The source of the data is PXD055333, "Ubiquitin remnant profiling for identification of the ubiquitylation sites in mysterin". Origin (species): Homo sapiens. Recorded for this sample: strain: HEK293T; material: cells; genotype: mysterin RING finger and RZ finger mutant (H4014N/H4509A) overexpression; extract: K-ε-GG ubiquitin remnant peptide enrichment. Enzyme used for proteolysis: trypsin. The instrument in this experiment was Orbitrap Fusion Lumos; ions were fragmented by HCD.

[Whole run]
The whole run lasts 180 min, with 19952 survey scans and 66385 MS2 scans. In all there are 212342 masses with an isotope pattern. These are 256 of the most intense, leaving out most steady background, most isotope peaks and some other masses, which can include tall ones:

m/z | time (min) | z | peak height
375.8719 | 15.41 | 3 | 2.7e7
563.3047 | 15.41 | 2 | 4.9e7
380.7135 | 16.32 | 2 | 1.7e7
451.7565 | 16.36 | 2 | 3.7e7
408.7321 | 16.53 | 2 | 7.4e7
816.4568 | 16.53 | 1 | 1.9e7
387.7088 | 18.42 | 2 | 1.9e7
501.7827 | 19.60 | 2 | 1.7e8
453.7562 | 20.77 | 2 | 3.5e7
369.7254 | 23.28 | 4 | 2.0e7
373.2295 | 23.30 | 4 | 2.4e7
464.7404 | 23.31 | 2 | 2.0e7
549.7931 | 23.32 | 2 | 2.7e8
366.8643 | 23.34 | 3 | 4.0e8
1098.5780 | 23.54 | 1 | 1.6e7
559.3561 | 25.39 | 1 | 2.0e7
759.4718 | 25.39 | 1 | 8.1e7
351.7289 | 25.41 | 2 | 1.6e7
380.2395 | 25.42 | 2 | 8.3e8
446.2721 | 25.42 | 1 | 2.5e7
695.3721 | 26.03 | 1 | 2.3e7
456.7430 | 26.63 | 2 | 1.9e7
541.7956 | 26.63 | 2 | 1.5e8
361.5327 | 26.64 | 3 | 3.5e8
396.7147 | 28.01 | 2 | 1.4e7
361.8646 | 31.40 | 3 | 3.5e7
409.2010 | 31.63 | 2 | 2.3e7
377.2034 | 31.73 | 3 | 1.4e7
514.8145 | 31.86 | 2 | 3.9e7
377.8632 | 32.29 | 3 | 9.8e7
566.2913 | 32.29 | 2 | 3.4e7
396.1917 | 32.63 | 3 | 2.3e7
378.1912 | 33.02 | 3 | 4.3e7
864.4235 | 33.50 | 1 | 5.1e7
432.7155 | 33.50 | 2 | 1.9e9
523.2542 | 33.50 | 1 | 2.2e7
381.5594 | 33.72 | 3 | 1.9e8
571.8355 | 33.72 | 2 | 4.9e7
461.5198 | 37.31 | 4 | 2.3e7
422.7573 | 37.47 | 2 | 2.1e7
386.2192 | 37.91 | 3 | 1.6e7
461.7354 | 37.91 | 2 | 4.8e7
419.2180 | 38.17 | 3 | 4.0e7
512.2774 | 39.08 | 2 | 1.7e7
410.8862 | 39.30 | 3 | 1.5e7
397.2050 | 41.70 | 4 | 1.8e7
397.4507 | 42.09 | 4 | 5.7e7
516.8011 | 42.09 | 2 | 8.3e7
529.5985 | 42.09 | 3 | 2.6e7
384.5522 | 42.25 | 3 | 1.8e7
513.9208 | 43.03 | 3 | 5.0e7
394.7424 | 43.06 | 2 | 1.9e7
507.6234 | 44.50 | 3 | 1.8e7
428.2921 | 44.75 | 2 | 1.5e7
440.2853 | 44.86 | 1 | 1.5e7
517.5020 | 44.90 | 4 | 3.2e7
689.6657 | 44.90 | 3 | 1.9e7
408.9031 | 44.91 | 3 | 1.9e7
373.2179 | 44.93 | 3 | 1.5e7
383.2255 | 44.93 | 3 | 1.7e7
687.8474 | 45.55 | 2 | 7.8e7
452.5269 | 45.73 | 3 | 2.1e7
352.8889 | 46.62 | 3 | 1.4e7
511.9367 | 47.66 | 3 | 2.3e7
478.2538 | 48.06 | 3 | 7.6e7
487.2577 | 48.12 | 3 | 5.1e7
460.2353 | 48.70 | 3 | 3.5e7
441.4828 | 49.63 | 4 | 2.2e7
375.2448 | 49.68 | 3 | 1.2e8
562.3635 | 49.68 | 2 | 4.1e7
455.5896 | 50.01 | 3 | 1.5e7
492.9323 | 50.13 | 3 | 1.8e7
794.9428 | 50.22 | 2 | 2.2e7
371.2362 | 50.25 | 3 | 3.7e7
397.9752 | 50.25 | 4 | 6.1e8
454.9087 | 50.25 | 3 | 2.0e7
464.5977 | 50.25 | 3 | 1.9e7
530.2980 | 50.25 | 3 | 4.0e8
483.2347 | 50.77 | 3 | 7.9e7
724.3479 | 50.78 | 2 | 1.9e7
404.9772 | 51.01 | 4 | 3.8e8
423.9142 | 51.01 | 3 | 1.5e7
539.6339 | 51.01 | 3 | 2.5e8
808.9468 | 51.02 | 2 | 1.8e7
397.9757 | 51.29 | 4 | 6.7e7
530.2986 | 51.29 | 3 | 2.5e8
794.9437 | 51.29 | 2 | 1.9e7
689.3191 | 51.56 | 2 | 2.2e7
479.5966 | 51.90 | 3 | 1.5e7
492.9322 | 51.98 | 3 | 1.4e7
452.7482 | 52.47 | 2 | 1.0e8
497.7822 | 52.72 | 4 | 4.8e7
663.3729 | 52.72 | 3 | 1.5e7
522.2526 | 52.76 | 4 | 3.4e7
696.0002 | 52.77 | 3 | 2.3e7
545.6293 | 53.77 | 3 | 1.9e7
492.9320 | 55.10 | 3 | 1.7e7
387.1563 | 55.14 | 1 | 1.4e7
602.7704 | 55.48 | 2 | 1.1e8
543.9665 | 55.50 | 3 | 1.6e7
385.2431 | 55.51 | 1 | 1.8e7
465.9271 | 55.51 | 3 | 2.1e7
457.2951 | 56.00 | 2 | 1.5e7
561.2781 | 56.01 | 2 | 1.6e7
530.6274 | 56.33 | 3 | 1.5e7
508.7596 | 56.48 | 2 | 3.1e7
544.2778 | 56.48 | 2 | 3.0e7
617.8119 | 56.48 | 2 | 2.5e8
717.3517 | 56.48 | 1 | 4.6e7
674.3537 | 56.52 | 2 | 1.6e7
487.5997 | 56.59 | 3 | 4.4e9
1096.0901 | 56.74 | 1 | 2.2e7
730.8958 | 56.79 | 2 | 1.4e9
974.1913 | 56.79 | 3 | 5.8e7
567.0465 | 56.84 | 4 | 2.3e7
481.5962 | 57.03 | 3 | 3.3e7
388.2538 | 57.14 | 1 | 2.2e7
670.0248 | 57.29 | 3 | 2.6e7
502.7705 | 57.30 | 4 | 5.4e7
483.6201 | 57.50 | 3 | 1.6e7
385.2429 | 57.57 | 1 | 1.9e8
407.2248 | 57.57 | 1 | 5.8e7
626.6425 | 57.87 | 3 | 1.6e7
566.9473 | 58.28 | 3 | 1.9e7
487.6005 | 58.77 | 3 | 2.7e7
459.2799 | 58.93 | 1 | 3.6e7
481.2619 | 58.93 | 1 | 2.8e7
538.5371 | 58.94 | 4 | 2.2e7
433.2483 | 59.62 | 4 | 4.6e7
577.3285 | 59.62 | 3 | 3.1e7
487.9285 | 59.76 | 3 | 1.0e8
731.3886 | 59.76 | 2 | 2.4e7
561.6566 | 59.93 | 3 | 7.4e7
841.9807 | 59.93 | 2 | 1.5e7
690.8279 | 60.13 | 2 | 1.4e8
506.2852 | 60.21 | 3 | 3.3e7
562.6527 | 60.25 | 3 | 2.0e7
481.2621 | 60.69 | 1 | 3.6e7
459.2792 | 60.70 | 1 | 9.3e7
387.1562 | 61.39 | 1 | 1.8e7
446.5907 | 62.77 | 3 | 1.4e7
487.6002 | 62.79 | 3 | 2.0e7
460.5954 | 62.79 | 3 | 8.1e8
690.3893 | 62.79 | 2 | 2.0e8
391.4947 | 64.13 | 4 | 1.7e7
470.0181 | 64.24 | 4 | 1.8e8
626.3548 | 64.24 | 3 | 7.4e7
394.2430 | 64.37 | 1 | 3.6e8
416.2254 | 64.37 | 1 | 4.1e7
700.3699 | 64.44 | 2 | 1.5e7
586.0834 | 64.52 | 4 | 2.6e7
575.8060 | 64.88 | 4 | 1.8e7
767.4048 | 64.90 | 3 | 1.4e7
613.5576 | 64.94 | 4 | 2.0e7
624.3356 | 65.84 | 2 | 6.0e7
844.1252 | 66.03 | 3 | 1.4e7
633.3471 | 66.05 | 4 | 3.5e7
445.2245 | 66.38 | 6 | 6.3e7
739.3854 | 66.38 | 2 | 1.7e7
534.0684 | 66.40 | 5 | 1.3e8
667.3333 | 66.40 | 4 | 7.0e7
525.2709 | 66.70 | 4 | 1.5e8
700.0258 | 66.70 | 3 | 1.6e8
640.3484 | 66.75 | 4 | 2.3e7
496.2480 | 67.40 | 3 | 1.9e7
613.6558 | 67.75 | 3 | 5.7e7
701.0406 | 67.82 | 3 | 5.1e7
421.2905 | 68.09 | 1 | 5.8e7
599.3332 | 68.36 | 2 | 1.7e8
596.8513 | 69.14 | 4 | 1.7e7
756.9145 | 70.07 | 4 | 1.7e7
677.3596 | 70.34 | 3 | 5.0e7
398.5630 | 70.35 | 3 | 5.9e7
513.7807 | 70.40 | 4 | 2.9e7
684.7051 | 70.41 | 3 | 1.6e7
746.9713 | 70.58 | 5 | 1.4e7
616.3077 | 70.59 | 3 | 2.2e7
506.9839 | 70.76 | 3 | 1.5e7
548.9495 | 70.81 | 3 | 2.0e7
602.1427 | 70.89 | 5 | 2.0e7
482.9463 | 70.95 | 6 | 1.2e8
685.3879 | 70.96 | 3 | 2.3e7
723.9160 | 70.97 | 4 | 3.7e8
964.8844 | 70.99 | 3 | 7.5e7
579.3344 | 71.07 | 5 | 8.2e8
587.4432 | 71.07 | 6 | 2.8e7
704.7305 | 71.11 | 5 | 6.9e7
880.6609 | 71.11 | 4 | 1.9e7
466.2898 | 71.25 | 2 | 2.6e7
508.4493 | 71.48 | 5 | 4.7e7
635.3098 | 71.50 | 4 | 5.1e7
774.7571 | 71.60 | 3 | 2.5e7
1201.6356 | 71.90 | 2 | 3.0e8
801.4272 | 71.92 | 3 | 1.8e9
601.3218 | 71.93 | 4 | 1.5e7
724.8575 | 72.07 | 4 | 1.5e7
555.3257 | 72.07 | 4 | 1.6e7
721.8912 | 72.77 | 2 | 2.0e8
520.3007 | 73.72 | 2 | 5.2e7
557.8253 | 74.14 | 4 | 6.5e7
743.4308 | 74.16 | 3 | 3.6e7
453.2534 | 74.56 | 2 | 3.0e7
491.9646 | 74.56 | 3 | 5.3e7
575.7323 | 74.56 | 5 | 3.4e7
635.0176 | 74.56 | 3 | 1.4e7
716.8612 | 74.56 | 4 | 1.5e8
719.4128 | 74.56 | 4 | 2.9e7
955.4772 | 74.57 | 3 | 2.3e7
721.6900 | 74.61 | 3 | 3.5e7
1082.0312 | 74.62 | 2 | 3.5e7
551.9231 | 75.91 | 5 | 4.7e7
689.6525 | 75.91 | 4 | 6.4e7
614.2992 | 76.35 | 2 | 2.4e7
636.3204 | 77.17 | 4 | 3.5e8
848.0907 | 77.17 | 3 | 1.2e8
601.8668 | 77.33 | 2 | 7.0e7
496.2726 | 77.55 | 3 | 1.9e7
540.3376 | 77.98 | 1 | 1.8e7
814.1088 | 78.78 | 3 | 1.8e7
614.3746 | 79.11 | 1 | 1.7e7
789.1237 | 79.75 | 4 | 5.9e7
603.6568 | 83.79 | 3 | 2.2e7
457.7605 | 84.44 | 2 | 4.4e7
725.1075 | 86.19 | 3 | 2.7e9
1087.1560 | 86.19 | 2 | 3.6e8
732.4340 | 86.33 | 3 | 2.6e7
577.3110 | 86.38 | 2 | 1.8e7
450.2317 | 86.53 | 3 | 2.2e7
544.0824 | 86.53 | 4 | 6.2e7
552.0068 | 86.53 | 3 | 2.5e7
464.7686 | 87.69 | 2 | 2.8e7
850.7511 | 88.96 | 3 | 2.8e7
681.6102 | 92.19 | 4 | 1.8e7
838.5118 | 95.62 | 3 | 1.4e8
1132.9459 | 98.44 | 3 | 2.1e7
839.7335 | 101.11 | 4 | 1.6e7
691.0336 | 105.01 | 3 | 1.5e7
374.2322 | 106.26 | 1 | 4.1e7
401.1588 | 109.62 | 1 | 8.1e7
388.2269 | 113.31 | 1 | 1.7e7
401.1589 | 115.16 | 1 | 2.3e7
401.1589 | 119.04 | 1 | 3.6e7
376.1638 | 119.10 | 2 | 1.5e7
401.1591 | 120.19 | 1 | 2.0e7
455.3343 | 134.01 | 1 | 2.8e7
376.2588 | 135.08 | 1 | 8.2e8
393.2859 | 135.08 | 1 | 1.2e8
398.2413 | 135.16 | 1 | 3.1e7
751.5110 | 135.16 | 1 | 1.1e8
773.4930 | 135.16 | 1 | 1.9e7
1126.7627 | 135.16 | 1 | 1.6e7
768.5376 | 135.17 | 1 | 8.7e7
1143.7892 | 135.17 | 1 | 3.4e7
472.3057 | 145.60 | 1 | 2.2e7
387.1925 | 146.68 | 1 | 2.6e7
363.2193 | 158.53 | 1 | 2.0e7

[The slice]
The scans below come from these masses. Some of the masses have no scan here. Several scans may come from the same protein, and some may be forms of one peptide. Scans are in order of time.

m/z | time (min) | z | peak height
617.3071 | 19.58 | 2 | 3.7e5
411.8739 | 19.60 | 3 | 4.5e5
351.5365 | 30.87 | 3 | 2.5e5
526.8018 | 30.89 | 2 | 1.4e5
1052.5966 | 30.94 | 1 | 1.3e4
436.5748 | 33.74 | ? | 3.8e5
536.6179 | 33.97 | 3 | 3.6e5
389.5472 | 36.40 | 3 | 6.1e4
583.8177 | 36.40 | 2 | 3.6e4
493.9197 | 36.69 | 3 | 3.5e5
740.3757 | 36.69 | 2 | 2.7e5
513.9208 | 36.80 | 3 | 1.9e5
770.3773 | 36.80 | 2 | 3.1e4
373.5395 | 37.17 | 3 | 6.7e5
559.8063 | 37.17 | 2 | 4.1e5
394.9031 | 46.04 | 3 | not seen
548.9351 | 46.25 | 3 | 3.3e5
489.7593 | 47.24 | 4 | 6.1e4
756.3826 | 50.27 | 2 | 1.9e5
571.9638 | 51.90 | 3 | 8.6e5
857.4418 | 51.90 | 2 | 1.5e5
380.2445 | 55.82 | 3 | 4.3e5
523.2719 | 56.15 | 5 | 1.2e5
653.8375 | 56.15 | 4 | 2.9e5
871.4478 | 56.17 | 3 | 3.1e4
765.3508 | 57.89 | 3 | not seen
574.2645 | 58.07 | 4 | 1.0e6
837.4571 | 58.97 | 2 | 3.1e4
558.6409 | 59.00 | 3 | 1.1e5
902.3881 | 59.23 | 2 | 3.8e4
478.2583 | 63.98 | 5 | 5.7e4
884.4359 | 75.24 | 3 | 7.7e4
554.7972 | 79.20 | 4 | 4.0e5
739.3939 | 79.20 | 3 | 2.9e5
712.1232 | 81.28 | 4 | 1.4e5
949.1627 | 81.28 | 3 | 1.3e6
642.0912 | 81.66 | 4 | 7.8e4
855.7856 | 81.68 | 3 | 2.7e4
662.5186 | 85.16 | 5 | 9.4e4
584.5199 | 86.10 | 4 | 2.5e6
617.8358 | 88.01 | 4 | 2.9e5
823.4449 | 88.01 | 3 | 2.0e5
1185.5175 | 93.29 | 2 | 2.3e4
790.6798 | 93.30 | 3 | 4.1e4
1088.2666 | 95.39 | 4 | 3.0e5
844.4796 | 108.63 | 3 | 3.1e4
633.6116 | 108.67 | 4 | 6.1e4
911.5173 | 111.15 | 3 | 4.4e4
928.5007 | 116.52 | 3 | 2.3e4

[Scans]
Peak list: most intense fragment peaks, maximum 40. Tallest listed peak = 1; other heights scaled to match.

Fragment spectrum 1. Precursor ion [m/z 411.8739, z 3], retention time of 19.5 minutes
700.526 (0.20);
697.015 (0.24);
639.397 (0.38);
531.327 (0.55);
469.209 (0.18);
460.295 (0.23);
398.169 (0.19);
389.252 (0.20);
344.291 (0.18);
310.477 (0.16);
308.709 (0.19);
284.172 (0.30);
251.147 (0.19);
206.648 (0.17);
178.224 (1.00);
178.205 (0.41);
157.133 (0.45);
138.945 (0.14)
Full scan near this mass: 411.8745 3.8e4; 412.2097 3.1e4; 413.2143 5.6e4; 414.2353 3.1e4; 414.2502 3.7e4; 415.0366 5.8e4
Fragment matches:
y2+ +K[+114.0429]K 389.252
y3+ +A 460.295
y4+ +A 531.327
b4-H2O+ 398.169
b5-H2O+ 469.209
Interpretation: QAESASEAAK[+114.0429]K
Match confidence: 0.85

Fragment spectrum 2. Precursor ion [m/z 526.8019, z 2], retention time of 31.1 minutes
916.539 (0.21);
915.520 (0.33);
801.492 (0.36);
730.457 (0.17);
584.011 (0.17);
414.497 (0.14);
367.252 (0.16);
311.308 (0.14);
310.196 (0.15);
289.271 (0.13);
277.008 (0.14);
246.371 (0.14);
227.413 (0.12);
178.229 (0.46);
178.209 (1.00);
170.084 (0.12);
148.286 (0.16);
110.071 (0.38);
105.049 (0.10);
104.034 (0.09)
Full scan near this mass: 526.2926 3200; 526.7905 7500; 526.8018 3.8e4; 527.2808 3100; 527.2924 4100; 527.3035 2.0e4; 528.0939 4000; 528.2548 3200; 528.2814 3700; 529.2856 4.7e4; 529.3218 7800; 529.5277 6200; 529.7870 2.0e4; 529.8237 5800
Fragment matches:
y5+ 730.457
y6+ +A 801.492
y7+ +N 915.520
imm(H) 110.071
Interpretation: HNALLSK[+114.0429]R
Match confidence: 0.90

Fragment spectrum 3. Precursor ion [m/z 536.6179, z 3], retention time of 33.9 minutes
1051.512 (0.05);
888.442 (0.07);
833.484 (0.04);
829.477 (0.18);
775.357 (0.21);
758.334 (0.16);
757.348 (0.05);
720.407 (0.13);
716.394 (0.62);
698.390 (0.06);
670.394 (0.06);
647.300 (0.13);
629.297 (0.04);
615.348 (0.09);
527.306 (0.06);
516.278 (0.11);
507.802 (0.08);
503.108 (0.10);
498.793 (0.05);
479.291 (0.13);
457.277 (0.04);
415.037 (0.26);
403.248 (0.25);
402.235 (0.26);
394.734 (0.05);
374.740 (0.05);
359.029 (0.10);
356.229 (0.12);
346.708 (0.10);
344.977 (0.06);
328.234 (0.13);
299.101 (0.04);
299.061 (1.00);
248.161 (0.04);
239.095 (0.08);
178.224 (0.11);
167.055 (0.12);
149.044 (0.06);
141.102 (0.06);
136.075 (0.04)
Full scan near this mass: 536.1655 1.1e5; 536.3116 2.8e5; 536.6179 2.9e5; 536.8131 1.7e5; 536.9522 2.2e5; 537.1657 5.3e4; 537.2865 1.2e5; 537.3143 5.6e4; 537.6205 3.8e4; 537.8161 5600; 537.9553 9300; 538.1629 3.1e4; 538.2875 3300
Fragment matches:
y5+ 647.300
y6+ +Q 775.357
y7+ +I 888.442
y8+ +Y 1051.512
b5+ 720.407
b6+ +I 833.484
y5-H2O+ 629.297
y6-H2O+ 757.348
y6-NH3+ 758.334
imm(Y) 136.075
Interpretation: K[+114.0429]VSKYIQEQNEK
Match confidence: 0.50
Close rivals: KVSK[+114.0429]YIQEQNEK, probability 0.40

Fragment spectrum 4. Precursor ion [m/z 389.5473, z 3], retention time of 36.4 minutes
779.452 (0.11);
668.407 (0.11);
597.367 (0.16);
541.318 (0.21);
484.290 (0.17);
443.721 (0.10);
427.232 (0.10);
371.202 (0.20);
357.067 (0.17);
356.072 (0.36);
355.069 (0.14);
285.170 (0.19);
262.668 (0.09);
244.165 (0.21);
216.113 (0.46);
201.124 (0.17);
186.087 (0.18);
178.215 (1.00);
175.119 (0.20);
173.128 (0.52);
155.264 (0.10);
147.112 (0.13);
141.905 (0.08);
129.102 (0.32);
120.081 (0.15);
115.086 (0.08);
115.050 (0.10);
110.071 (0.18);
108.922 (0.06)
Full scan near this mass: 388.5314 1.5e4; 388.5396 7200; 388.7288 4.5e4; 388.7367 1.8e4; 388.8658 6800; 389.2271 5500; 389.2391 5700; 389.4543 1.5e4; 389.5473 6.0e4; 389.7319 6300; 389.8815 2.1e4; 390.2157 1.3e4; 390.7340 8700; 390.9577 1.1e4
Fragment matches:
y1+ +K 147.112
y3+ +HS 371.202
y4+ +L 484.290
y5+ +L 597.367
y6+ +A 668.407
b2+ +GG 115.050
b3+ +A 186.087
y1-H2O+ 129.102
y7-NH3+ 779.452
internal-NQAL 427.232
imm(H) 110.071
Interpretation: GGAANQALLHSK
Match confidence: 0.99

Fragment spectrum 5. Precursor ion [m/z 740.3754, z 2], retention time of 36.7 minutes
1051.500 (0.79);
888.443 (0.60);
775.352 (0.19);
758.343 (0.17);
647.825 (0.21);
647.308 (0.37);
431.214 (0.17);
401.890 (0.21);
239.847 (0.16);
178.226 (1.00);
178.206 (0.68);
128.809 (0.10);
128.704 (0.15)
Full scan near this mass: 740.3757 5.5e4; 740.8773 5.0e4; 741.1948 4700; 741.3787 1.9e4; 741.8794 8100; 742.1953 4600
Fragment matches:
y5+ 647.308
y6+ +Q 775.352
y7+ +I 888.443
y8+ +Y 1051.500
y6-NH3+ 758.343
Interpretation: VSK[+114.0429]YIQEQNEK
Match confidence: 0.90

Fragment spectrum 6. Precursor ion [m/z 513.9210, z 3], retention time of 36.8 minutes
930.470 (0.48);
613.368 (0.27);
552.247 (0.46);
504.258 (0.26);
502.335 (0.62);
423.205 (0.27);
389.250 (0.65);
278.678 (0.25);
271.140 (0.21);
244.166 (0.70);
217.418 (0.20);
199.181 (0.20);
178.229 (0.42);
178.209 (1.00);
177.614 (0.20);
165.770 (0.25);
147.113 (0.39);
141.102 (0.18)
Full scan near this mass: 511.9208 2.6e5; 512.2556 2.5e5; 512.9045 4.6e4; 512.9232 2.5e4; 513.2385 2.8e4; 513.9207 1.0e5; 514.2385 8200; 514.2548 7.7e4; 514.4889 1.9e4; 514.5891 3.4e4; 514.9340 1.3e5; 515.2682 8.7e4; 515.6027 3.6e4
Fragment matches:
y1+ +K 147.113
y2+ +K[+114.0429] 389.250
y3+ +L 502.335
b3+ +KYM 423.205
b4+ +E 552.247
y4-NH3+ 613.368
Interpretation: KYMEENDQLK[+114.0429]K
Match confidence: 0.98

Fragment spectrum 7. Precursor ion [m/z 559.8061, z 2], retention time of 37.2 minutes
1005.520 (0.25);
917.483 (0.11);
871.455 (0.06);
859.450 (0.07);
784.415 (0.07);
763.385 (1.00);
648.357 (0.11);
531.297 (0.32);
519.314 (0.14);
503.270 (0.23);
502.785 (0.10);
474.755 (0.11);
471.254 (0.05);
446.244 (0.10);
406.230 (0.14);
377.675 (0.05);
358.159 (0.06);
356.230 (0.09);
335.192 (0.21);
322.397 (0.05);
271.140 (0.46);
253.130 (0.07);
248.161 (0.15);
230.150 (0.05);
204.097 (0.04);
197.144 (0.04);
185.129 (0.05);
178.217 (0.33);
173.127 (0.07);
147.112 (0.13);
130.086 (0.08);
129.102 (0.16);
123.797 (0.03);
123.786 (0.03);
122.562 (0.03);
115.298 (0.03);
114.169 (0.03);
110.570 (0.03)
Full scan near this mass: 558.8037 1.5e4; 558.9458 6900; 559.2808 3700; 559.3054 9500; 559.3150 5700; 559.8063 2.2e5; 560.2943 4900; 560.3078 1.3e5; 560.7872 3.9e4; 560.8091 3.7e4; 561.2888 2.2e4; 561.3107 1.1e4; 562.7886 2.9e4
Fragment matches:
y1+ +K 147.112
y2+ +T 248.161
y3+ +S 335.192
y4+ +A 406.230
y5+ +L 519.314
y6+ +E 648.357
y7+ +D 763.385
y8+ +K[+114.0429] 1005.520
y8++ 503.270
b2+ +LK[+114.0429] 356.230
b3+ +D 471.254
b6+ +ELA 784.415
b7+ +S 871.455
y1-H2O+ 129.102
y1-NH3+ 130.086
y2-H2O+ 230.150
internal-LA 185.129
internal-DEL 358.159
Interpretation: LK[+114.0429]DELASTK
Match confidence: 0.99

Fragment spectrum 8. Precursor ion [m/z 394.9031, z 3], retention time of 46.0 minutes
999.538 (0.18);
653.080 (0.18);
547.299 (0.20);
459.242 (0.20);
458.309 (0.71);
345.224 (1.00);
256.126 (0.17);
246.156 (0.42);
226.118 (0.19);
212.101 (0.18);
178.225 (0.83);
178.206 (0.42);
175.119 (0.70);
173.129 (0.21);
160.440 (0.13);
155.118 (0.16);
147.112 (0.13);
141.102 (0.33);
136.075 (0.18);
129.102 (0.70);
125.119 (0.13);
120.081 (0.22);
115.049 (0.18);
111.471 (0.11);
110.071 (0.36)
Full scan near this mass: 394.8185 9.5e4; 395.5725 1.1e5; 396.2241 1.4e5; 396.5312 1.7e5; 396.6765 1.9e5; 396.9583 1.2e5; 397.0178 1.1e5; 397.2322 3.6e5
Fragment matches:
y1+ +R 175.119
y2+ +A 246.156
y3+ +V 345.224
y4+ +I 458.309
b2+ +NP 212.101
Interpretation: NPASLK[+114.0429]IVAR
Match confidence: 0.99

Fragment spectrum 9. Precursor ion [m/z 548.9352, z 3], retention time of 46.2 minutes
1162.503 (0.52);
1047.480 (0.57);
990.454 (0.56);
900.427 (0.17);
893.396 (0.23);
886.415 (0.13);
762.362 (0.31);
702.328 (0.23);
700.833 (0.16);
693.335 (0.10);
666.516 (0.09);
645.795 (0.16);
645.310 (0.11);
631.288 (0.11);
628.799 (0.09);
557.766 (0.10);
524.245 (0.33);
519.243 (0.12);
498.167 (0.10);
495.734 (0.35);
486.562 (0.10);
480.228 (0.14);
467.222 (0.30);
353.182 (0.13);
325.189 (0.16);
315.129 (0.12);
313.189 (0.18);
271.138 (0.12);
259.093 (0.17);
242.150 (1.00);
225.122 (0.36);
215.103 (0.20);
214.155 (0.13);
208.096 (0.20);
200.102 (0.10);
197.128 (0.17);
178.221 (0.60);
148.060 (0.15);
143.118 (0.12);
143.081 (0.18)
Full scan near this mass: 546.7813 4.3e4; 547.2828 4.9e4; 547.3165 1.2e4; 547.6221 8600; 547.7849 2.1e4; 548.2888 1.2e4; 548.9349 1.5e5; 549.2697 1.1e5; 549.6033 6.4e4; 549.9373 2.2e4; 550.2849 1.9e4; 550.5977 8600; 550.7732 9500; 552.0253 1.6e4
Fragment matches:
y1+ +E 148.060
y3+ +K[+114.0429]E 519.243
y5+ +DK 762.362
y6+ +M 893.396
y7+ +P 990.454
y7++ 495.734
y8+ +G 1047.480
y8++ 524.245
y9+ +D 1162.503
y10++ +V 631.288
y12++ +AA 702.328
b2+ +LQ 242.150
b3+ +A 313.189
y2-H2O+ 259.093
y12-H2O++ 693.335
b2-NH3+ 225.122
a2+ 214.155
internal-AA 143.081
internal-QA 200.102
internal-VD 215.103
internal-QAA 271.138
Interpretation: LQAAVDGPMDKK[+114.0429]EE
Match confidence: 0.85
Close rivals: LQAAVDGPMDK[+114.0429]KEE, probability 0.10

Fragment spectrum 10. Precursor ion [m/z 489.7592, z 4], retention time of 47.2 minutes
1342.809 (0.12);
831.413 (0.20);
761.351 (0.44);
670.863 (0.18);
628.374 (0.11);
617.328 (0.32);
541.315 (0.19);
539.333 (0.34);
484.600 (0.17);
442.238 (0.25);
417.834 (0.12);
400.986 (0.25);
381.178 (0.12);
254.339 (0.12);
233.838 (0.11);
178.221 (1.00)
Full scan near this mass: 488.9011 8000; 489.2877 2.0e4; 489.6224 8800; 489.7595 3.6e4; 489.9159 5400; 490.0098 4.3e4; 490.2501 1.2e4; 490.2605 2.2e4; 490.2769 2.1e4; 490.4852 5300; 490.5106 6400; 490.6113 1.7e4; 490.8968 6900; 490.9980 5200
Fragment matches:
y6+ 617.328
y8+ +DV 831.413
b4+ 442.238
b5+ +V 541.315
Interpretation: K[+114.0429]GAAVDGGK[+114.0429]LDVGNAEVK
Match confidence: 0.35

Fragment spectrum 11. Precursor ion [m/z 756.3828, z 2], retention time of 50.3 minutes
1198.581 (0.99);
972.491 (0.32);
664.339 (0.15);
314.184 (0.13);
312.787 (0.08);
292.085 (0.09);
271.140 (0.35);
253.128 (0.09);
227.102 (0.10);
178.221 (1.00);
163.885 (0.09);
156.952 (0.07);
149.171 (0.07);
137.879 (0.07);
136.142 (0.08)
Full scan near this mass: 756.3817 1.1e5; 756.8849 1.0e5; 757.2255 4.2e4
Fragment matches:
y8+ 972.491
y10+ +PE 1198.581
b2+ +AK[+114.0429] 314.184
Interpretation: AK[+114.0429]PEPDILEEEK
Match confidence: 0.60

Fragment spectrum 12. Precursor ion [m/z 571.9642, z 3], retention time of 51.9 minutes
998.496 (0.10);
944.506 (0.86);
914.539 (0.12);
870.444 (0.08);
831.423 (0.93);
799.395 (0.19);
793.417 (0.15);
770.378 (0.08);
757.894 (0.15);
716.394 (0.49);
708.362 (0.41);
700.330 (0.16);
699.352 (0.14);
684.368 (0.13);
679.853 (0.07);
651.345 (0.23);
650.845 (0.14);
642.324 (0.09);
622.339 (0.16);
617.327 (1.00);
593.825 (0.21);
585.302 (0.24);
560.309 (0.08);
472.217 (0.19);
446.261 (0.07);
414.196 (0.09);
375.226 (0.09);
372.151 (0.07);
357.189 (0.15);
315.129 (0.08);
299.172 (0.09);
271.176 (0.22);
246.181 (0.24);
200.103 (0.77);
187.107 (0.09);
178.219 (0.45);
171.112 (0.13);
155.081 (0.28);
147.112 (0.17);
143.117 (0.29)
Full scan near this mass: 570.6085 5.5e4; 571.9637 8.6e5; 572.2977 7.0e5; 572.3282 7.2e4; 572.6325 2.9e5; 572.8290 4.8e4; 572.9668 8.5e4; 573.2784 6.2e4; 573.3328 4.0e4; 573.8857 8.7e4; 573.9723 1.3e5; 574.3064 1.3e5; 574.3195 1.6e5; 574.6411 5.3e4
Fragment matches:
y1+ +K 147.112
y2+ +V 246.181
y3+ +E 375.226
y4+ +A 446.261
y5+ +N 560.309
y6+ +G 617.327
y7+ +V 716.394
y8+ +D 831.423
y9+ +L 944.506
y10++ +K[+114.0429] 593.825
y11++ +G 622.339
y12++ +G 650.845
y13++ +D 708.362
y14++ +V 757.894
y15++ +A 793.417
b3+ +GAA 200.103
b4+ +V 299.172
b5+ +D 414.196
b8+ +GGK[+114.0429] 770.378
b10+ +LD 998.496
y12-NH3++ 642.324
y13-H2O++ 699.352
a4+ 271.176
internal-AV-CO 143.117
internal-AV 171.112
internal-NAE 315.129
internal-GGK[+114.0429] 357.189
internal-GNAE 372.151
internal-DGGK[+114.0429] 472.217
Interpretation: GAAVDGGK[+114.0429]LDVGNAEVK
Match confidence: 0.99

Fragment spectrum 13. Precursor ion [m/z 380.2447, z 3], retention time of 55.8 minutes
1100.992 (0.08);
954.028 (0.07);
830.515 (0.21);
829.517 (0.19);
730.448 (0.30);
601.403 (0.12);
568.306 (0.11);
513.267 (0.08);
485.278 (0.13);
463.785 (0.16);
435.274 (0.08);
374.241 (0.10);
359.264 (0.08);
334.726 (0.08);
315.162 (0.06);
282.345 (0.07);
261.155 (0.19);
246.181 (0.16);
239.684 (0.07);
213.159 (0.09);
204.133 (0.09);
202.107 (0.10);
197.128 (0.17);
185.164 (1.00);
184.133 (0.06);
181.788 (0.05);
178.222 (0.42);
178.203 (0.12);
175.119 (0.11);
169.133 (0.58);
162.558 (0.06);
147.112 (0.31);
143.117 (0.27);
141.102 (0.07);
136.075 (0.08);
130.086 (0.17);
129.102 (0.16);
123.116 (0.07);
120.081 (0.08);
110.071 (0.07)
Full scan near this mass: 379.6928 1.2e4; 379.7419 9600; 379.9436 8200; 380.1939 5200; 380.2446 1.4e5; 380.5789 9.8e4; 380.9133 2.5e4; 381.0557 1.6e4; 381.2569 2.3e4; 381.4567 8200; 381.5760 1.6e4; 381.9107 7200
Fragment matches:
y1+ +K 147.112
y2+ +V 246.181
y3+ +L 359.264
y4+ +K[+114.0429] 601.403
y5+ +E 730.448
y6+ +V 829.517
y7++ +P 463.785
b2+ +VI 213.159
y1-H2O+ 129.102
y1-NH3+ 130.086
a2+ 185.164
p-H2O+++ 374.241
internal-PV-CO 169.133
internal-PV 197.128
internal-PVEK[+114.0429] 568.306
Interpretation: VIPVEK[+114.0429]LVK
Match confidence: 0.99

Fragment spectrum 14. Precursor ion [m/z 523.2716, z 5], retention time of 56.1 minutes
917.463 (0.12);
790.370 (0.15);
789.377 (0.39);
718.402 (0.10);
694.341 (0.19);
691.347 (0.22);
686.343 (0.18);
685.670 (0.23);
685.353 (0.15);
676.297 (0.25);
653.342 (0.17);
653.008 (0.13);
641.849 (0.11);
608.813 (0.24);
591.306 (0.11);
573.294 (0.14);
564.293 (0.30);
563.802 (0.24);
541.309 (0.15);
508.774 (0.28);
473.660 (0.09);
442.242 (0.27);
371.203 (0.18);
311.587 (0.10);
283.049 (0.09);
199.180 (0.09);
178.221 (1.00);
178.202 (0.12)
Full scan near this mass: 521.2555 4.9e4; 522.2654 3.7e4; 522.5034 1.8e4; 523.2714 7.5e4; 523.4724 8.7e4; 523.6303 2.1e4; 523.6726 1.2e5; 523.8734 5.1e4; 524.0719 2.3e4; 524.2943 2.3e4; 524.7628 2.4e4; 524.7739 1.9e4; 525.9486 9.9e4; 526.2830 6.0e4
Fragment matches:
y5+ 676.297
y6+ +L 789.377
y7+ +K 917.463
y8++ +V 508.774
y9++ +E 573.294
y10++ +A 608.813
y12++ +GN 694.341
y18+++ 653.008
y19+++ +D 691.347
b3+ +K[+114.0429]GA 371.203
b4+ +A 442.242
b5+ +V 541.309
b11++ 563.802
b13++ +VG 641.849
y9-H2O++ 564.293
y18+++ 13C 653.342
Interpretation: K[+114.0429]GAAVDGGKLDVGNAEVKLEEENR
Match confidence: 0.98

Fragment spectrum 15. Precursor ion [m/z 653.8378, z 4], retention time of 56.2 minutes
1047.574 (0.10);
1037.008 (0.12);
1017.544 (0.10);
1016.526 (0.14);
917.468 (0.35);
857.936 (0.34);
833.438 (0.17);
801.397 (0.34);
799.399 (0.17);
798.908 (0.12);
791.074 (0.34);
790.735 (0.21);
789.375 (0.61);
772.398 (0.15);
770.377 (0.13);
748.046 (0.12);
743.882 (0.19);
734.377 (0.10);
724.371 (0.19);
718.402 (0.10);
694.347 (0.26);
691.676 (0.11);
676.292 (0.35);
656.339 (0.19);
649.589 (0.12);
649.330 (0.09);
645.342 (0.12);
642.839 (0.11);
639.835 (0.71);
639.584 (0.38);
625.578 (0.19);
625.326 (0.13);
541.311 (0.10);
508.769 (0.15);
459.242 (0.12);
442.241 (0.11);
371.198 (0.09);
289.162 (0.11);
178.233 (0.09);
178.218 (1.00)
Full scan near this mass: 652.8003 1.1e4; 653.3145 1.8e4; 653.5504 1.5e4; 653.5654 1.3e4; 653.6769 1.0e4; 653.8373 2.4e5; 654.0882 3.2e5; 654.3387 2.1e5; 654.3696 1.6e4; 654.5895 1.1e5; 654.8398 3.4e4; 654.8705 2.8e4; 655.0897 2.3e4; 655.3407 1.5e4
Same neutral mass as scan 14, in a different charge state and at about the same time. Recurring here: that scan's b3+, b4+, b5+, y5+, y6+, y7+, y8++ and y12++.
Fragment matches:
y2+ +NR 289.162
y5+ +EEE 676.292
y6+ +L 789.375
y7+ +K 917.468
y7++ 459.242
y8+ +V 1016.526
y8++ 508.769
y12++ 694.347
y13++ +V 743.882
y14++ +D 801.397
y15++ +L 857.936
y20+++ 724.371
y21+++ +A 748.046
y23+++ +GA 790.735
b3+ +K[+114.0429]GA 371.198
b4+ +A 442.241
b5+ +V 541.311
b6+ +D 656.339
b8+ +GG 770.377
b15++ 734.377
b16++ +E 798.908
p-H2O++++ 649.330
p-NH3++++ 649.589
y23+++ 13C 791.074
Interpretation: K[+114.0429]GAAVDGGKLDVGNAEVKLEEENR
Match confidence: 0.99

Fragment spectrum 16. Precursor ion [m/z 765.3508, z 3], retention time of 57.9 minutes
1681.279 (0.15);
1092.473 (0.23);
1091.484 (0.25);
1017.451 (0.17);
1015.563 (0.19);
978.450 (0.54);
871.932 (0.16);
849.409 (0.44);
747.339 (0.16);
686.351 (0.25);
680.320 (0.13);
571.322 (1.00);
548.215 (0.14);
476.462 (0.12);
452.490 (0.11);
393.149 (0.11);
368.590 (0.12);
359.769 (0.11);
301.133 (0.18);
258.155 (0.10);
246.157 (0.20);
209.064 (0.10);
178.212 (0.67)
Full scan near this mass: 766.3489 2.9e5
Fragment matches:
y2+ +AR 246.157
y5+ +PVE 571.322
y6+ +D 686.351
y7+ +Y 849.409
y8+ +E 978.450
b8+ 1017.451
b2-H2O+ 258.155
Interpretation: KFYDANYDGK[+114.0429]EYDPVEAR
Match confidence: 0.85

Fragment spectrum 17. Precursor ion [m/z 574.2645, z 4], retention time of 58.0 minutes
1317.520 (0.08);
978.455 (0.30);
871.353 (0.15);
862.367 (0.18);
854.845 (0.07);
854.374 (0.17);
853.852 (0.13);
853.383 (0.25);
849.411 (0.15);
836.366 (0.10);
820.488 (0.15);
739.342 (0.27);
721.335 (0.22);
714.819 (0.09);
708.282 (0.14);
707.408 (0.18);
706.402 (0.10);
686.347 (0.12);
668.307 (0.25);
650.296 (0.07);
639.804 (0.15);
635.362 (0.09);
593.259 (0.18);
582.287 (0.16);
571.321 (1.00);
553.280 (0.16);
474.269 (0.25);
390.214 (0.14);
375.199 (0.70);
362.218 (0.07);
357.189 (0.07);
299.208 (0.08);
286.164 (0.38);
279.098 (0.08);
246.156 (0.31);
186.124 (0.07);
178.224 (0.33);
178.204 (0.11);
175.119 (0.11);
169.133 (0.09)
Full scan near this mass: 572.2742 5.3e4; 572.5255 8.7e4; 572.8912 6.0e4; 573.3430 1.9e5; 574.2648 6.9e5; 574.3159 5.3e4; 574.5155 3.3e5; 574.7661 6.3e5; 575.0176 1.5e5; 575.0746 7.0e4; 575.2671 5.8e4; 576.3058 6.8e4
The same neutral mass as scan 16, at another charge and at about the same time. A modification may sit on another residue here, which would move the fragments between the two sites. The peaks in common include scan 16's y2+, y5+, y6+, y7+ and y8+.
Fragment matches:
y1+ +R 175.119
y2+ +A 246.156
y3+ +E 375.199
y4+ +V 474.269
y5+ +P 571.321
y5++ 286.164
y6+ +D 686.347
y7+ +Y 849.411
y8+ +E 978.455
y10++ +GK 582.287
y11++ +D 639.804
y12++ +Y 721.335
b2+ +K[+114.0429]F 390.214
b3+ +Y 553.280
b4+ +D 668.307
b5+ +A 739.342
b6+ +N 853.383
b13++ 862.367
y3-H2O+ 357.189
b4-H2O+ 650.296
b6-NH3+ 836.366
b13-NH3++ 853.852
a2+ 362.218
internal-GK 186.124
internal-YD 279.098
Interpretation: K[+114.0429]FYDANYDGKEYDPVEAR
Match confidence: 0.99

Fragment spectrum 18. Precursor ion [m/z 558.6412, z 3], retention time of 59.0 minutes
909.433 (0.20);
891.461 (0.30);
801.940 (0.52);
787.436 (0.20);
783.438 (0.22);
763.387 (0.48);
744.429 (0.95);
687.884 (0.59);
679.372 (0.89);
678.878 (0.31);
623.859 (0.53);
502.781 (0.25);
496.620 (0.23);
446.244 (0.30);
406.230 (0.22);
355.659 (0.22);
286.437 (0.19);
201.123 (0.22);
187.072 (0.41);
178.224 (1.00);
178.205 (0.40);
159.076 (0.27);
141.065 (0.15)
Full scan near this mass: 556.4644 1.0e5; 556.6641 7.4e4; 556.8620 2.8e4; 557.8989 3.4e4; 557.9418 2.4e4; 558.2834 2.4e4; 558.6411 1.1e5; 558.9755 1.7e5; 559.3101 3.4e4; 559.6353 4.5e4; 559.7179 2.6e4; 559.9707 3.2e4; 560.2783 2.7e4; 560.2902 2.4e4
Fragment matches:
y4+ 406.230
y7+ +DEL 763.387
y8++ +K 446.244
y9++ +L 502.781
y10++ +K[+114.0429] 623.859
y11++ +Q 687.884
y12++ +L 744.429
y12+++ 496.620
y13++ +D 801.940
b2+ +AD 187.072
b6+ 783.438
y11-H2O++ 678.878
y11-NH3++ 679.372
a2+ 159.076
Interpretation: ADLQK[+114.0429]LKDELASTK
Match confidence: 0.98

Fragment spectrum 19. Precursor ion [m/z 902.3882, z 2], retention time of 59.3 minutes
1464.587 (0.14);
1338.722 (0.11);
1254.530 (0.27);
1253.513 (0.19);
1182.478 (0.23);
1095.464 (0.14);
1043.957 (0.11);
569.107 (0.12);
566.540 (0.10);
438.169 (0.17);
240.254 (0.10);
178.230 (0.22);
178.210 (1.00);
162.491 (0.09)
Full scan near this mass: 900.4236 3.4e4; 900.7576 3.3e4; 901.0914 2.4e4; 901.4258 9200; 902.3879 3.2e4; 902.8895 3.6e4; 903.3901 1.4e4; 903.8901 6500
Fragment matches:
y8+ 1095.464
y9+ +S 1182.478
y10+ +A 1253.513
b3+ +[-17.0265]-QYY 438.169
Interpretation: [-17.0265]-QYYLASC[+57.0215]GDDC[+57.0215]K[+114.0429]VK
Match confidence: 0.85

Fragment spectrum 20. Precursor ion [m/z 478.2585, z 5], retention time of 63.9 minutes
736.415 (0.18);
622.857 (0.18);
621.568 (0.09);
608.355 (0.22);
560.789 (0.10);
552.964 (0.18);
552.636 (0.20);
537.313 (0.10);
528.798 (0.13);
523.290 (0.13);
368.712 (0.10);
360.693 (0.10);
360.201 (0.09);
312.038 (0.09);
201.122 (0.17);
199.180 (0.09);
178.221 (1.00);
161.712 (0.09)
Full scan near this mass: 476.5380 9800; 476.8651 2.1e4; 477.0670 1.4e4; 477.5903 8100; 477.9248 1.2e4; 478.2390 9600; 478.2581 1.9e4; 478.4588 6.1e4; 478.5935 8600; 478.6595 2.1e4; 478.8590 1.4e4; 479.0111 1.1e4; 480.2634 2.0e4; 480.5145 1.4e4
Fragment matches:
y4+ 537.313
y5+ +A 608.355
y6+ +Q 736.415
y6++ 368.712
y6-NH3++ 360.201
Interpretation: LEHEYIHNFK[+114.0429]LLQASFKR
Match confidence: 0.60

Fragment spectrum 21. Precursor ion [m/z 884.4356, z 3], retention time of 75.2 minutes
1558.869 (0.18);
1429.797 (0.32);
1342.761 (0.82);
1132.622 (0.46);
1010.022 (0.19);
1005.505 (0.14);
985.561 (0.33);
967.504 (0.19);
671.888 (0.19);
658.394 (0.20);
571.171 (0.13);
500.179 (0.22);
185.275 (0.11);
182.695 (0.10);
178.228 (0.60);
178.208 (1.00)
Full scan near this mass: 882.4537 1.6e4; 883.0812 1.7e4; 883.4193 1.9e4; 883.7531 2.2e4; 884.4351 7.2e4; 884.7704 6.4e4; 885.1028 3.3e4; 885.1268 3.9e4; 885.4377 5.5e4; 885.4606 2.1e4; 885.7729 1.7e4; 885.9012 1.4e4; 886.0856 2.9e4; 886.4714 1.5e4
Fragment matches:
y4+ 658.394
y7+ +NNV 985.561
y8+ +F 1132.622
y10+ +PL 1342.761
y10++ 671.888
y11+ +S 1429.797
Interpretation: QSSMTVMEAQESPLFNNVK[+114.0429]LQR
Match confidence: 0.60

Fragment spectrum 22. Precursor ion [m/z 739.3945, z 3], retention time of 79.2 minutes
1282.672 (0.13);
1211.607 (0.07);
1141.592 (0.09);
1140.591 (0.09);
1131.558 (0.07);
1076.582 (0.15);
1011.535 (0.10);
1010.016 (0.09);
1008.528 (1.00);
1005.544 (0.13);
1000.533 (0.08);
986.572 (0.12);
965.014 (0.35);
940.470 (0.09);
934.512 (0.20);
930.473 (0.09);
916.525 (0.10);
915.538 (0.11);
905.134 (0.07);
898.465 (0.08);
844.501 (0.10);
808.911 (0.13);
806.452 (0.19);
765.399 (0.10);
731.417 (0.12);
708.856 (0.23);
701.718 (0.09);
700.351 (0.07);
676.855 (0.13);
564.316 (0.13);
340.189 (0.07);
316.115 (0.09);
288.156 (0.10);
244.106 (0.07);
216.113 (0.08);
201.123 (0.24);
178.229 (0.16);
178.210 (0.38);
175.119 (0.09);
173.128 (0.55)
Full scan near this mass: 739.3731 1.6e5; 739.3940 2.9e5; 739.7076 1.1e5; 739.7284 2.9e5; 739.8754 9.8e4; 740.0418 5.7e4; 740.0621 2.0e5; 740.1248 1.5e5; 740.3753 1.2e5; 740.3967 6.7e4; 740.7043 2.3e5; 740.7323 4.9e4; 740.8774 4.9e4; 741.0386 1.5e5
Fragment matches:
y1+ +R 175.119
y4+ +FLE 564.316
y5+ +K[+114.0429] 806.452
y6+ +Q 934.512
y7+ +A 1005.544
y8+ +A 1076.582
y15++ 965.014
y16++ +S 1008.528
b2+ +TV 201.123
b3+ +S 288.156
b8+ 898.465
b10+ +LE 1140.591
b12+ +AA 1282.672
a2+ 173.128
b10+ 13C 1141.592
Interpretation: TVSPDRLELEAAQK[+114.0429]FLER
Match confidence: 0.99

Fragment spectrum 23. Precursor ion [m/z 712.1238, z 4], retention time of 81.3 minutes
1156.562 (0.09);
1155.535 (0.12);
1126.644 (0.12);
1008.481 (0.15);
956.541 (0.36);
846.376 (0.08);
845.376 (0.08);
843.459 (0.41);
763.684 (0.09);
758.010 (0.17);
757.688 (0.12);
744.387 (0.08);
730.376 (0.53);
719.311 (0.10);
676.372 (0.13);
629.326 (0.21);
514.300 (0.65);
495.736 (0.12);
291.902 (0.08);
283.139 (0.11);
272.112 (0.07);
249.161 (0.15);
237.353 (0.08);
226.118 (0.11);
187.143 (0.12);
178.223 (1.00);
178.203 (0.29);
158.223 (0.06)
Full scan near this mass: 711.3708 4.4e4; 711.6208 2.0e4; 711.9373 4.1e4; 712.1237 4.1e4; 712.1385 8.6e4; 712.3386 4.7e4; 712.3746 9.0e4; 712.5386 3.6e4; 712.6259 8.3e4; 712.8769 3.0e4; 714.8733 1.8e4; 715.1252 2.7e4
Fragment matches:
y4+ 514.300
y5+ +D 629.326
y6+ +T 730.376
y7+ +L 843.459
y8+ +L 956.541
y10+ +GL 1126.644
a2+ 249.161
internal-PQ 226.118
internal-PQG 283.139
Interpretation: YIQEQNEK[+114.0429]IYAPQGLLLTDPIER
Match confidence: 0.90

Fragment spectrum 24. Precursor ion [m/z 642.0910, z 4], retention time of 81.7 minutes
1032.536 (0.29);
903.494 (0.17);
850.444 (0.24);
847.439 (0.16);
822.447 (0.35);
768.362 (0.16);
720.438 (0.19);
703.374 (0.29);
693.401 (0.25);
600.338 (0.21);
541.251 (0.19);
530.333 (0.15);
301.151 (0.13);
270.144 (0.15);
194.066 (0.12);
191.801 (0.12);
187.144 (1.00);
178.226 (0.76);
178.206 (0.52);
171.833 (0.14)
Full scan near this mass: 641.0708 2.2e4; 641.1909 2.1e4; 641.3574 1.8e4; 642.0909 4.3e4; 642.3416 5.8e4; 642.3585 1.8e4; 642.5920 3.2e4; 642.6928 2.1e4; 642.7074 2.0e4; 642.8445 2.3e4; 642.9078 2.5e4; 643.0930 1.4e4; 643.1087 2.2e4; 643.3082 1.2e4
Fragment matches:
y3+ +LK[+114.0429]R 530.333
y4+ +Y 693.401
y5+ +E 822.447
y14++ 903.494
y16++ +EE 1032.536
a2+ 187.144
Interpretation: TISSLEEIVEKQGDTIEYLK[+114.0429]R
Match confidence: 0.90

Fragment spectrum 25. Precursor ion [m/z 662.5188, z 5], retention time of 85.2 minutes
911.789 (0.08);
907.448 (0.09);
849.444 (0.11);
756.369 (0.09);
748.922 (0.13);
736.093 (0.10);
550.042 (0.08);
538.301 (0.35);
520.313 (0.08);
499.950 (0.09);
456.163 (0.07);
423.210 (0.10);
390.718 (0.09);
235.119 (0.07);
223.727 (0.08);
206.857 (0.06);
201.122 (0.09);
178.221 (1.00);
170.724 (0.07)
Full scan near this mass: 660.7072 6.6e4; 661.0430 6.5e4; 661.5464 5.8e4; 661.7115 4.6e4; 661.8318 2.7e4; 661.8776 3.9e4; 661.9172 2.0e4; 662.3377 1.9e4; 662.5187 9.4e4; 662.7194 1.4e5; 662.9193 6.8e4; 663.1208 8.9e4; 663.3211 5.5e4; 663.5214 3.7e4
Fragment matches:
y4+ 538.301
y5++ +K[+114.0429] 390.718
y13++ 748.922
Interpretation: AALDC[+57.0215]STSHLDEFYSDPHAVAGALK[+114.0429]SYLR
Match confidence: 0.60

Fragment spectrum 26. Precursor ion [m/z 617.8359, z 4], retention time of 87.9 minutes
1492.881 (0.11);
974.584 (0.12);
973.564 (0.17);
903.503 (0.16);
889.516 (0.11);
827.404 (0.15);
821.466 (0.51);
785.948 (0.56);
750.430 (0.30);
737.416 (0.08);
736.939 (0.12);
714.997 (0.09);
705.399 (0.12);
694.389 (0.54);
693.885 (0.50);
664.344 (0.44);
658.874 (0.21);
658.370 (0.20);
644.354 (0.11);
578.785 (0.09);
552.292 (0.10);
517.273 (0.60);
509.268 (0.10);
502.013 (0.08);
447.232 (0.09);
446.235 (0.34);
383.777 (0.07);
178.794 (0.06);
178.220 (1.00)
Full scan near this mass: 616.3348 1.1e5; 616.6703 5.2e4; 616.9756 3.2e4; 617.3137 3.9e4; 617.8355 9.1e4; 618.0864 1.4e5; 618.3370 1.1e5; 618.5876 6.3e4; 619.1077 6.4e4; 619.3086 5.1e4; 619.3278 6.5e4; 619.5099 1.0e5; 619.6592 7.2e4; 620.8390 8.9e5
Fragment matches:
y4+ 446.235
y5+ +A 517.273
y6+ +F 664.344
y7+ +Y 827.404
b6+ 705.399
b11++ 658.370
b12++ +A 693.885
b13++ +I 750.430
b14++ +A 785.948
b15++ +A 821.466
b4-NH3+ 447.232
b11++ 13C 658.874
b12++ 13C 694.389
Interpretation: VLHNQLVLFHNAIAAYFAGNQK
Match confidence: 0.90

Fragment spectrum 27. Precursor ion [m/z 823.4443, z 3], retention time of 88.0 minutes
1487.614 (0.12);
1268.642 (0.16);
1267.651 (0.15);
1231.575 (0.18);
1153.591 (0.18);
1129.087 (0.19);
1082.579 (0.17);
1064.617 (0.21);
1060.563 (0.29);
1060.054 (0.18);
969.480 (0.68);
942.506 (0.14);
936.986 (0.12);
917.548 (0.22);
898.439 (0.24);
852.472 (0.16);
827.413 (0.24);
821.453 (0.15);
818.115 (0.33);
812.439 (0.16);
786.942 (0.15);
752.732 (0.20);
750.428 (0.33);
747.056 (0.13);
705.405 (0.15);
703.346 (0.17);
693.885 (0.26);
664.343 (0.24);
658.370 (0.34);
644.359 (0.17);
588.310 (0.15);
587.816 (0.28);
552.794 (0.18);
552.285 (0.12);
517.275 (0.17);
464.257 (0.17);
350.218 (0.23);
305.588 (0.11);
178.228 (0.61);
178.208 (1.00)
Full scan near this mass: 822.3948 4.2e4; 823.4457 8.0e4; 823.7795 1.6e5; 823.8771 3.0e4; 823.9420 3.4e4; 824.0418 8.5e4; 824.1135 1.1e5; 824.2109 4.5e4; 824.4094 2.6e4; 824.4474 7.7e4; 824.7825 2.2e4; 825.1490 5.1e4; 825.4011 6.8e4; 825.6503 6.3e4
The same neutral mass as scan 26, in a different charge state and at about the same time. Recurring here: that scan's b6+, b11++, b12++, b13++, b15++, y5+, y6+ and y7+.
Fragment matches:
y5+ 517.275
y6+ +F 664.343
y7+ +Y 827.413
y8+ +A 898.439
y9+ +A 969.480
y10+ +I 1082.579
y11+ +A 1153.591
y12+ +N 1267.651
y19++ 1060.054
y20+++ +H 752.732
b3+ +VLH 350.218
b4+ +N 464.257
b6+ +QL 705.405
b8+ +VL 917.548
b9+ +F 1064.617
b11++ +HN 658.370
b12++ +A 693.885
b13++ +I 750.428
b15++ +AA 821.453
y19++ 13C 1060.563
Interpretation: VLHNQLVLFHNAIAAYFAGNQK
Match confidence: 0.99

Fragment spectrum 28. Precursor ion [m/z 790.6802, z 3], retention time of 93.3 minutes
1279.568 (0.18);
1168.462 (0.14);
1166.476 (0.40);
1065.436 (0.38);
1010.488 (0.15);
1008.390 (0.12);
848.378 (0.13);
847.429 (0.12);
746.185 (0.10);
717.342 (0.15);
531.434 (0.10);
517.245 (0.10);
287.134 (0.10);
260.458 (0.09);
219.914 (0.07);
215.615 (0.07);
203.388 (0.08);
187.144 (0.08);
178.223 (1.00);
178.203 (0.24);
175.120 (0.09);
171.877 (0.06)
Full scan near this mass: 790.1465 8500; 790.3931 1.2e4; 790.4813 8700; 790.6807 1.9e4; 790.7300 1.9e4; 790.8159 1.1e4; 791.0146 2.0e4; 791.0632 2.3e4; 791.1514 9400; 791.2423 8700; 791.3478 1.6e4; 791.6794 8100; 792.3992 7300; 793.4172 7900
Fragment matches:
y1+ +R 175.120
y5+ 717.342
y6+ +M 848.378
y8+ +GC[+57.0215] 1065.436
y9+ +T 1166.476
y10+ +I 1279.568
b5+ 517.245
internal-SAQ 287.134
Interpretation: MSAQVPMNMTITGC[+57.0215]MMTFYR
Match confidence: 0.90

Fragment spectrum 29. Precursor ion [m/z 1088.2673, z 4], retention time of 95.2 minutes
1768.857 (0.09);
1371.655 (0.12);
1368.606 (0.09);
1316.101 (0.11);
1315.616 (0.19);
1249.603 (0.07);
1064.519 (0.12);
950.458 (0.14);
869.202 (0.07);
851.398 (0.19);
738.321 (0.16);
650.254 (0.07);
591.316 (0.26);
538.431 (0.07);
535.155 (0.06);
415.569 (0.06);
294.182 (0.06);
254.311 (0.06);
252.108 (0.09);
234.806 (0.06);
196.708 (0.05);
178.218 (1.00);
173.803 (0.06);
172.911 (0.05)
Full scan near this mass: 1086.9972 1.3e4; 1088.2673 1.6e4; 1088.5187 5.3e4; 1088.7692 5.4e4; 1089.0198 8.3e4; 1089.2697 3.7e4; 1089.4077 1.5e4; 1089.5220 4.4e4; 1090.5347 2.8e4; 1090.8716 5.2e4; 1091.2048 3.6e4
Fragment matches:
y2+ +FK 294.182
y5+ +PEA 591.316
y20++ 1249.603
y22++ +LM 1371.655
b2+ +NH 252.108
b8+ 738.321
b9+ +I 851.398
b10+ +V 950.458
b11+ +N 1064.519
Interpretation: NHSEGGGVIVNNTESILMSYDHVELTFNDMK[+114.0429]NVPEAFK
Match confidence: 0.60

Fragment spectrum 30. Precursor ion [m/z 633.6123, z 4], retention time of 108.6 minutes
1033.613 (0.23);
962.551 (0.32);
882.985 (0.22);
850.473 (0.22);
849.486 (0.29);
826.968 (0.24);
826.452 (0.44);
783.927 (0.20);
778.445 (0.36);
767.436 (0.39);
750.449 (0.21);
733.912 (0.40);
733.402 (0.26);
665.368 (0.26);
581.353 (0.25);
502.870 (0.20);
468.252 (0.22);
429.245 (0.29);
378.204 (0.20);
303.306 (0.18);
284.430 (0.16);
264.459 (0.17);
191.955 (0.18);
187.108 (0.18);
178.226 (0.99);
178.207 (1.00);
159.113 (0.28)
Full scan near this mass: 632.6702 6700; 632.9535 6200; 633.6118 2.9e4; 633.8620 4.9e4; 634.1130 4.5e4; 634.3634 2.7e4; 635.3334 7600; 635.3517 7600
Fragment matches:
y6+ 665.368
y7+ +I 778.445
y8+ +A 849.486
y9+ +L 962.551
y10+ +A 1033.613
y14++ 733.402
y16++ +SV 826.452
y17++ +L 882.985
b2+ +SV 187.108
b3+ +K[+114.0429] 429.245
b6+ +PQI 767.436
a2+ 159.113
Interpretation: SVK[+114.0429]PQILSVFGDIALAIGGEFKK
Match confidence: 0.90

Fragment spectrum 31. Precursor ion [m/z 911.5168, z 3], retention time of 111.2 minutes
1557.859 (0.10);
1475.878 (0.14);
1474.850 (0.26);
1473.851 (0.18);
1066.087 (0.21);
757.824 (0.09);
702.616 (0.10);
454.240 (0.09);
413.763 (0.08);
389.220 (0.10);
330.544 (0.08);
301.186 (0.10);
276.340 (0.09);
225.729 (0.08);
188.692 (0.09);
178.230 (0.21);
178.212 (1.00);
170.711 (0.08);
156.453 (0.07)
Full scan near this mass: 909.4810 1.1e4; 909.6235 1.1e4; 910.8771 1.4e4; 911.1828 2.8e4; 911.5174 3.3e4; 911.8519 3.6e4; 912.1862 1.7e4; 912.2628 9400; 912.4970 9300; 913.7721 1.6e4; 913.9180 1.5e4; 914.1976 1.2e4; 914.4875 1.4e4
Fragment matches: no assignments
Interpretation: unassigned

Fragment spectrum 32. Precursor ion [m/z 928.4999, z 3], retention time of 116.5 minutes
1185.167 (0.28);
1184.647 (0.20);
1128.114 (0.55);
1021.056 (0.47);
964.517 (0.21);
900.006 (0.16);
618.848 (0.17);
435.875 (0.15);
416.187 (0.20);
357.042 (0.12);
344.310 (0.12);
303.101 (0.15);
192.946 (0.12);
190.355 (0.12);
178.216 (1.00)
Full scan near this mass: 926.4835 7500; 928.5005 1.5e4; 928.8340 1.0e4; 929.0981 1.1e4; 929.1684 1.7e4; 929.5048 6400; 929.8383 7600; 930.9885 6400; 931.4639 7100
Fragment matches:
y16++ 964.517
y17++ +L 1021.056
y19++ +TI 1128.114
y20++ +I 1184.647
b2+ +[+42.0106]-ME 303.101
b3+ +L 416.187
Interpretation: [+42.0106]-MELITILEK[+114.0429]TVSPDRLELEAAQK
Match confidence: 0.45
Close rivals: [+42.0106]-MELITILEKTVSPDRLELEAAQK[+114.0429], probability 0.15

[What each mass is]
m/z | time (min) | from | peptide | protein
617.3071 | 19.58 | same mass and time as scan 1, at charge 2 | QAESASEAAK[+114.0429]K | BCAP31
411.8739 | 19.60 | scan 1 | QAESASEAAK[+114.0429]K | BCAP31
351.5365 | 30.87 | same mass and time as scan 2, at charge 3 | HNALLSK[+114.0429]R | TMEM192
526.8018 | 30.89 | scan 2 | HNALLSK[+114.0429]R | TMEM192
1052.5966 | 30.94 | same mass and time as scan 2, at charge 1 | HNALLSK[+114.0429]R | TMEM192
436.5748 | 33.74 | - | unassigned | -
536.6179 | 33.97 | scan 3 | K[+114.0429]VSKYIQEQNEK (site uncertain) | GOLGA7
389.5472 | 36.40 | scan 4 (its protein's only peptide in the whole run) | GGAANQALLHSK | NSD1 (rests on one peptide)
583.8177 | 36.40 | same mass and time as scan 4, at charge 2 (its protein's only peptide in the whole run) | GGAANQALLHSK | NSD1 (rests on one peptide)
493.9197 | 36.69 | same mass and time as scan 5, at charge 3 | VSK[+114.0429]YIQEQNEK | GOLGA7
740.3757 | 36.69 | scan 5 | VSK[+114.0429]YIQEQNEK | GOLGA7
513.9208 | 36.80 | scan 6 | KYMEENDQLK[+114.0429]K | BCAP31
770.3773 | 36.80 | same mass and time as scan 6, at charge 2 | KYMEENDQLK[+114.0429]K | BCAP31
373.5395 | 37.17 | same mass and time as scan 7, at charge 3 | LK[+114.0429]DELASTK | BCAP31
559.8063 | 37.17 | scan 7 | LK[+114.0429]DELASTK | BCAP31
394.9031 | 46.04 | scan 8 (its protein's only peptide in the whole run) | NPASLK[+114.0429]IVAR | EPHB4 (rests on one peptide)
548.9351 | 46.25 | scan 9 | LQAAVDGPMDKK[+114.0429]EE (site uncertain) | BCAP31
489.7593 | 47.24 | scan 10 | K[+114.0429]GAAVDGGK[+114.0429]LDVGNAEVK (only a guess) | BCAP31, if the peptide is right
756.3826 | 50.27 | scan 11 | AK[+114.0429]PEPDILEEEK (uncertain) | TMEM192, if the peptide is right
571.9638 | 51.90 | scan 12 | GAAVDGGK[+114.0429]LDVGNAEVK | BCAP31
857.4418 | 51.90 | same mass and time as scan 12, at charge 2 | GAAVDGGK[+114.0429]LDVGNAEVK | BCAP31
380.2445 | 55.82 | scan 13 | VIPVEK[+114.0429]LVK | MAPRE2
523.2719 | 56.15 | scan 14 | K[+114.0429]GAAVDGGKLDVGNAEVKLEEENR | BCAP31
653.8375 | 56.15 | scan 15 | K[+114.0429]GAAVDGGKLDVGNAEVKLEEENR | BCAP31
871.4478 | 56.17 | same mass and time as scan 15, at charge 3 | K[+114.0429]GAAVDGGKLDVGNAEVKLEEENR | BCAP31
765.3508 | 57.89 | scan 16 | KFYDANYDGK[+114.0429]EYDPVEAR | MAPRE2
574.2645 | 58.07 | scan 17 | K[+114.0429]FYDANYDGKEYDPVEAR | MAPRE2
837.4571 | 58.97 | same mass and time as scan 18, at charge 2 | ADLQK[+114.0429]LKDELASTK | BCAP31
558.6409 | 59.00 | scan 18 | ADLQK[+114.0429]LKDELASTK | BCAP31
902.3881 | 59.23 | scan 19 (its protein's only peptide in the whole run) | [-17.0265]-QYYLASC[+57.0215]GDDC[+57.0215]K[+114.0429]VK | EIPR1 (rests on one peptide)
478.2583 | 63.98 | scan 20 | LEHEYIHNFK[+114.0429]LLQASFKR (uncertain) | MAPRE2, if the peptide is right
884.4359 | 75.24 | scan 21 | QSSMTVMEAQESPLFNNVK[+114.0429]LQR (uncertain) | VPS25, if the peptide is right
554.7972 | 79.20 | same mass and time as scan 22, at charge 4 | TVSPDRLELEAAQK[+114.0429]FLER | KPNB1
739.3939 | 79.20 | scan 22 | TVSPDRLELEAAQK[+114.0429]FLER | KPNB1
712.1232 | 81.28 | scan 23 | YIQEQNEK[+114.0429]IYAPQGLLLTDPIER | GOLGA7
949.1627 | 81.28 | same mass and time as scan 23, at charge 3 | YIQEQNEK[+114.0429]IYAPQGLLLTDPIER | GOLGA7
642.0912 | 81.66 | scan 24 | TISSLEEIVEKQGDTIEYLK[+114.0429]R | TMEM192
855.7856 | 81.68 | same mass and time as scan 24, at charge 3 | TISSLEEIVEKQGDTIEYLK[+114.0429]R | TMEM192
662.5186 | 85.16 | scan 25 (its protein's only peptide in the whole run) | AALDC[+57.0215]STSHLDEFYSDPHAVAGALK[+114.0429]SYLR (uncertain) | ARHGAP17, if the peptide is right (rests on one peptide)
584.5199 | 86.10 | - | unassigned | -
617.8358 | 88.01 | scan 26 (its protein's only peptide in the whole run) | VLHNQLVLFHNAIAAYFAGNQK | ARFIP1 (rests on one peptide)
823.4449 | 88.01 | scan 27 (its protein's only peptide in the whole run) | VLHNQLVLFHNAIAAYFAGNQK | ARFIP1 (rests on one peptide)
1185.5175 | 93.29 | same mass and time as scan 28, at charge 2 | MSAQVPMNMTITGC[+57.0215]MMTFYR | SFXN1
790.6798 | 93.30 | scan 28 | MSAQVPMNMTITGC[+57.0215]MMTFYR | SFXN1
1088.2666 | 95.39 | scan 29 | NHSEGGGVIVNNTESILMSYDHVELTFNDMK[+114.0429]NVPEAFK (uncertain) | WBP2, if the peptide is right
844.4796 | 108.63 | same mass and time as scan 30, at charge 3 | SVK[+114.0429]PQILSVFGDIALAIGGEFKK | KPNB1
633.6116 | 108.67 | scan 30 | SVK[+114.0429]PQILSVFGDIALAIGGEFKK | KPNB1
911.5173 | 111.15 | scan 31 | unassigned | -
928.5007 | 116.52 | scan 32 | [+42.0106]-MELITILEK[+114.0429]TVSPDRLELEAAQK (only a guess) | KPNB1, if the peptide is right

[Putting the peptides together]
- Scans 1, 6, 7, 9, 12, 14, 15 and 18: 7 peptides of B-cell receptor-associated protein 31 (BCAP31, P51572). These scans cover residues 139-182, 186-199 and 233-246 of its 246 residues. Scan 10 may belong here too.
- Scans 2 and 24: 2 peptides of Transmembrane protein 192 (TMEM192, Q8IY95). These scans cover residues 227-255 of its 271 residues. Scan 11 may belong here too.
- Scans 3, 5 and 23: 3 peptides of Golgin subfamily A member 7 (GOLGA7, Q7Z5G4). These scans cover residues 92-118 of its 137 residues.
- Scans 13, 16 and 17: 2 peptides of Microtubule-associated protein RP/EB family member 2 (MAPRE2, Q15555). These scans cover residues 133-141 and 156-173 of its 327 residues. Scan 20 may belong here too.
- Scans 22 and 30: 2 peptides of Importin subunit beta-1 (KPNB1, Q14974). These scans cover residues 10-27 and 708-730 of its 876 residues. Scan 32 may belong here too.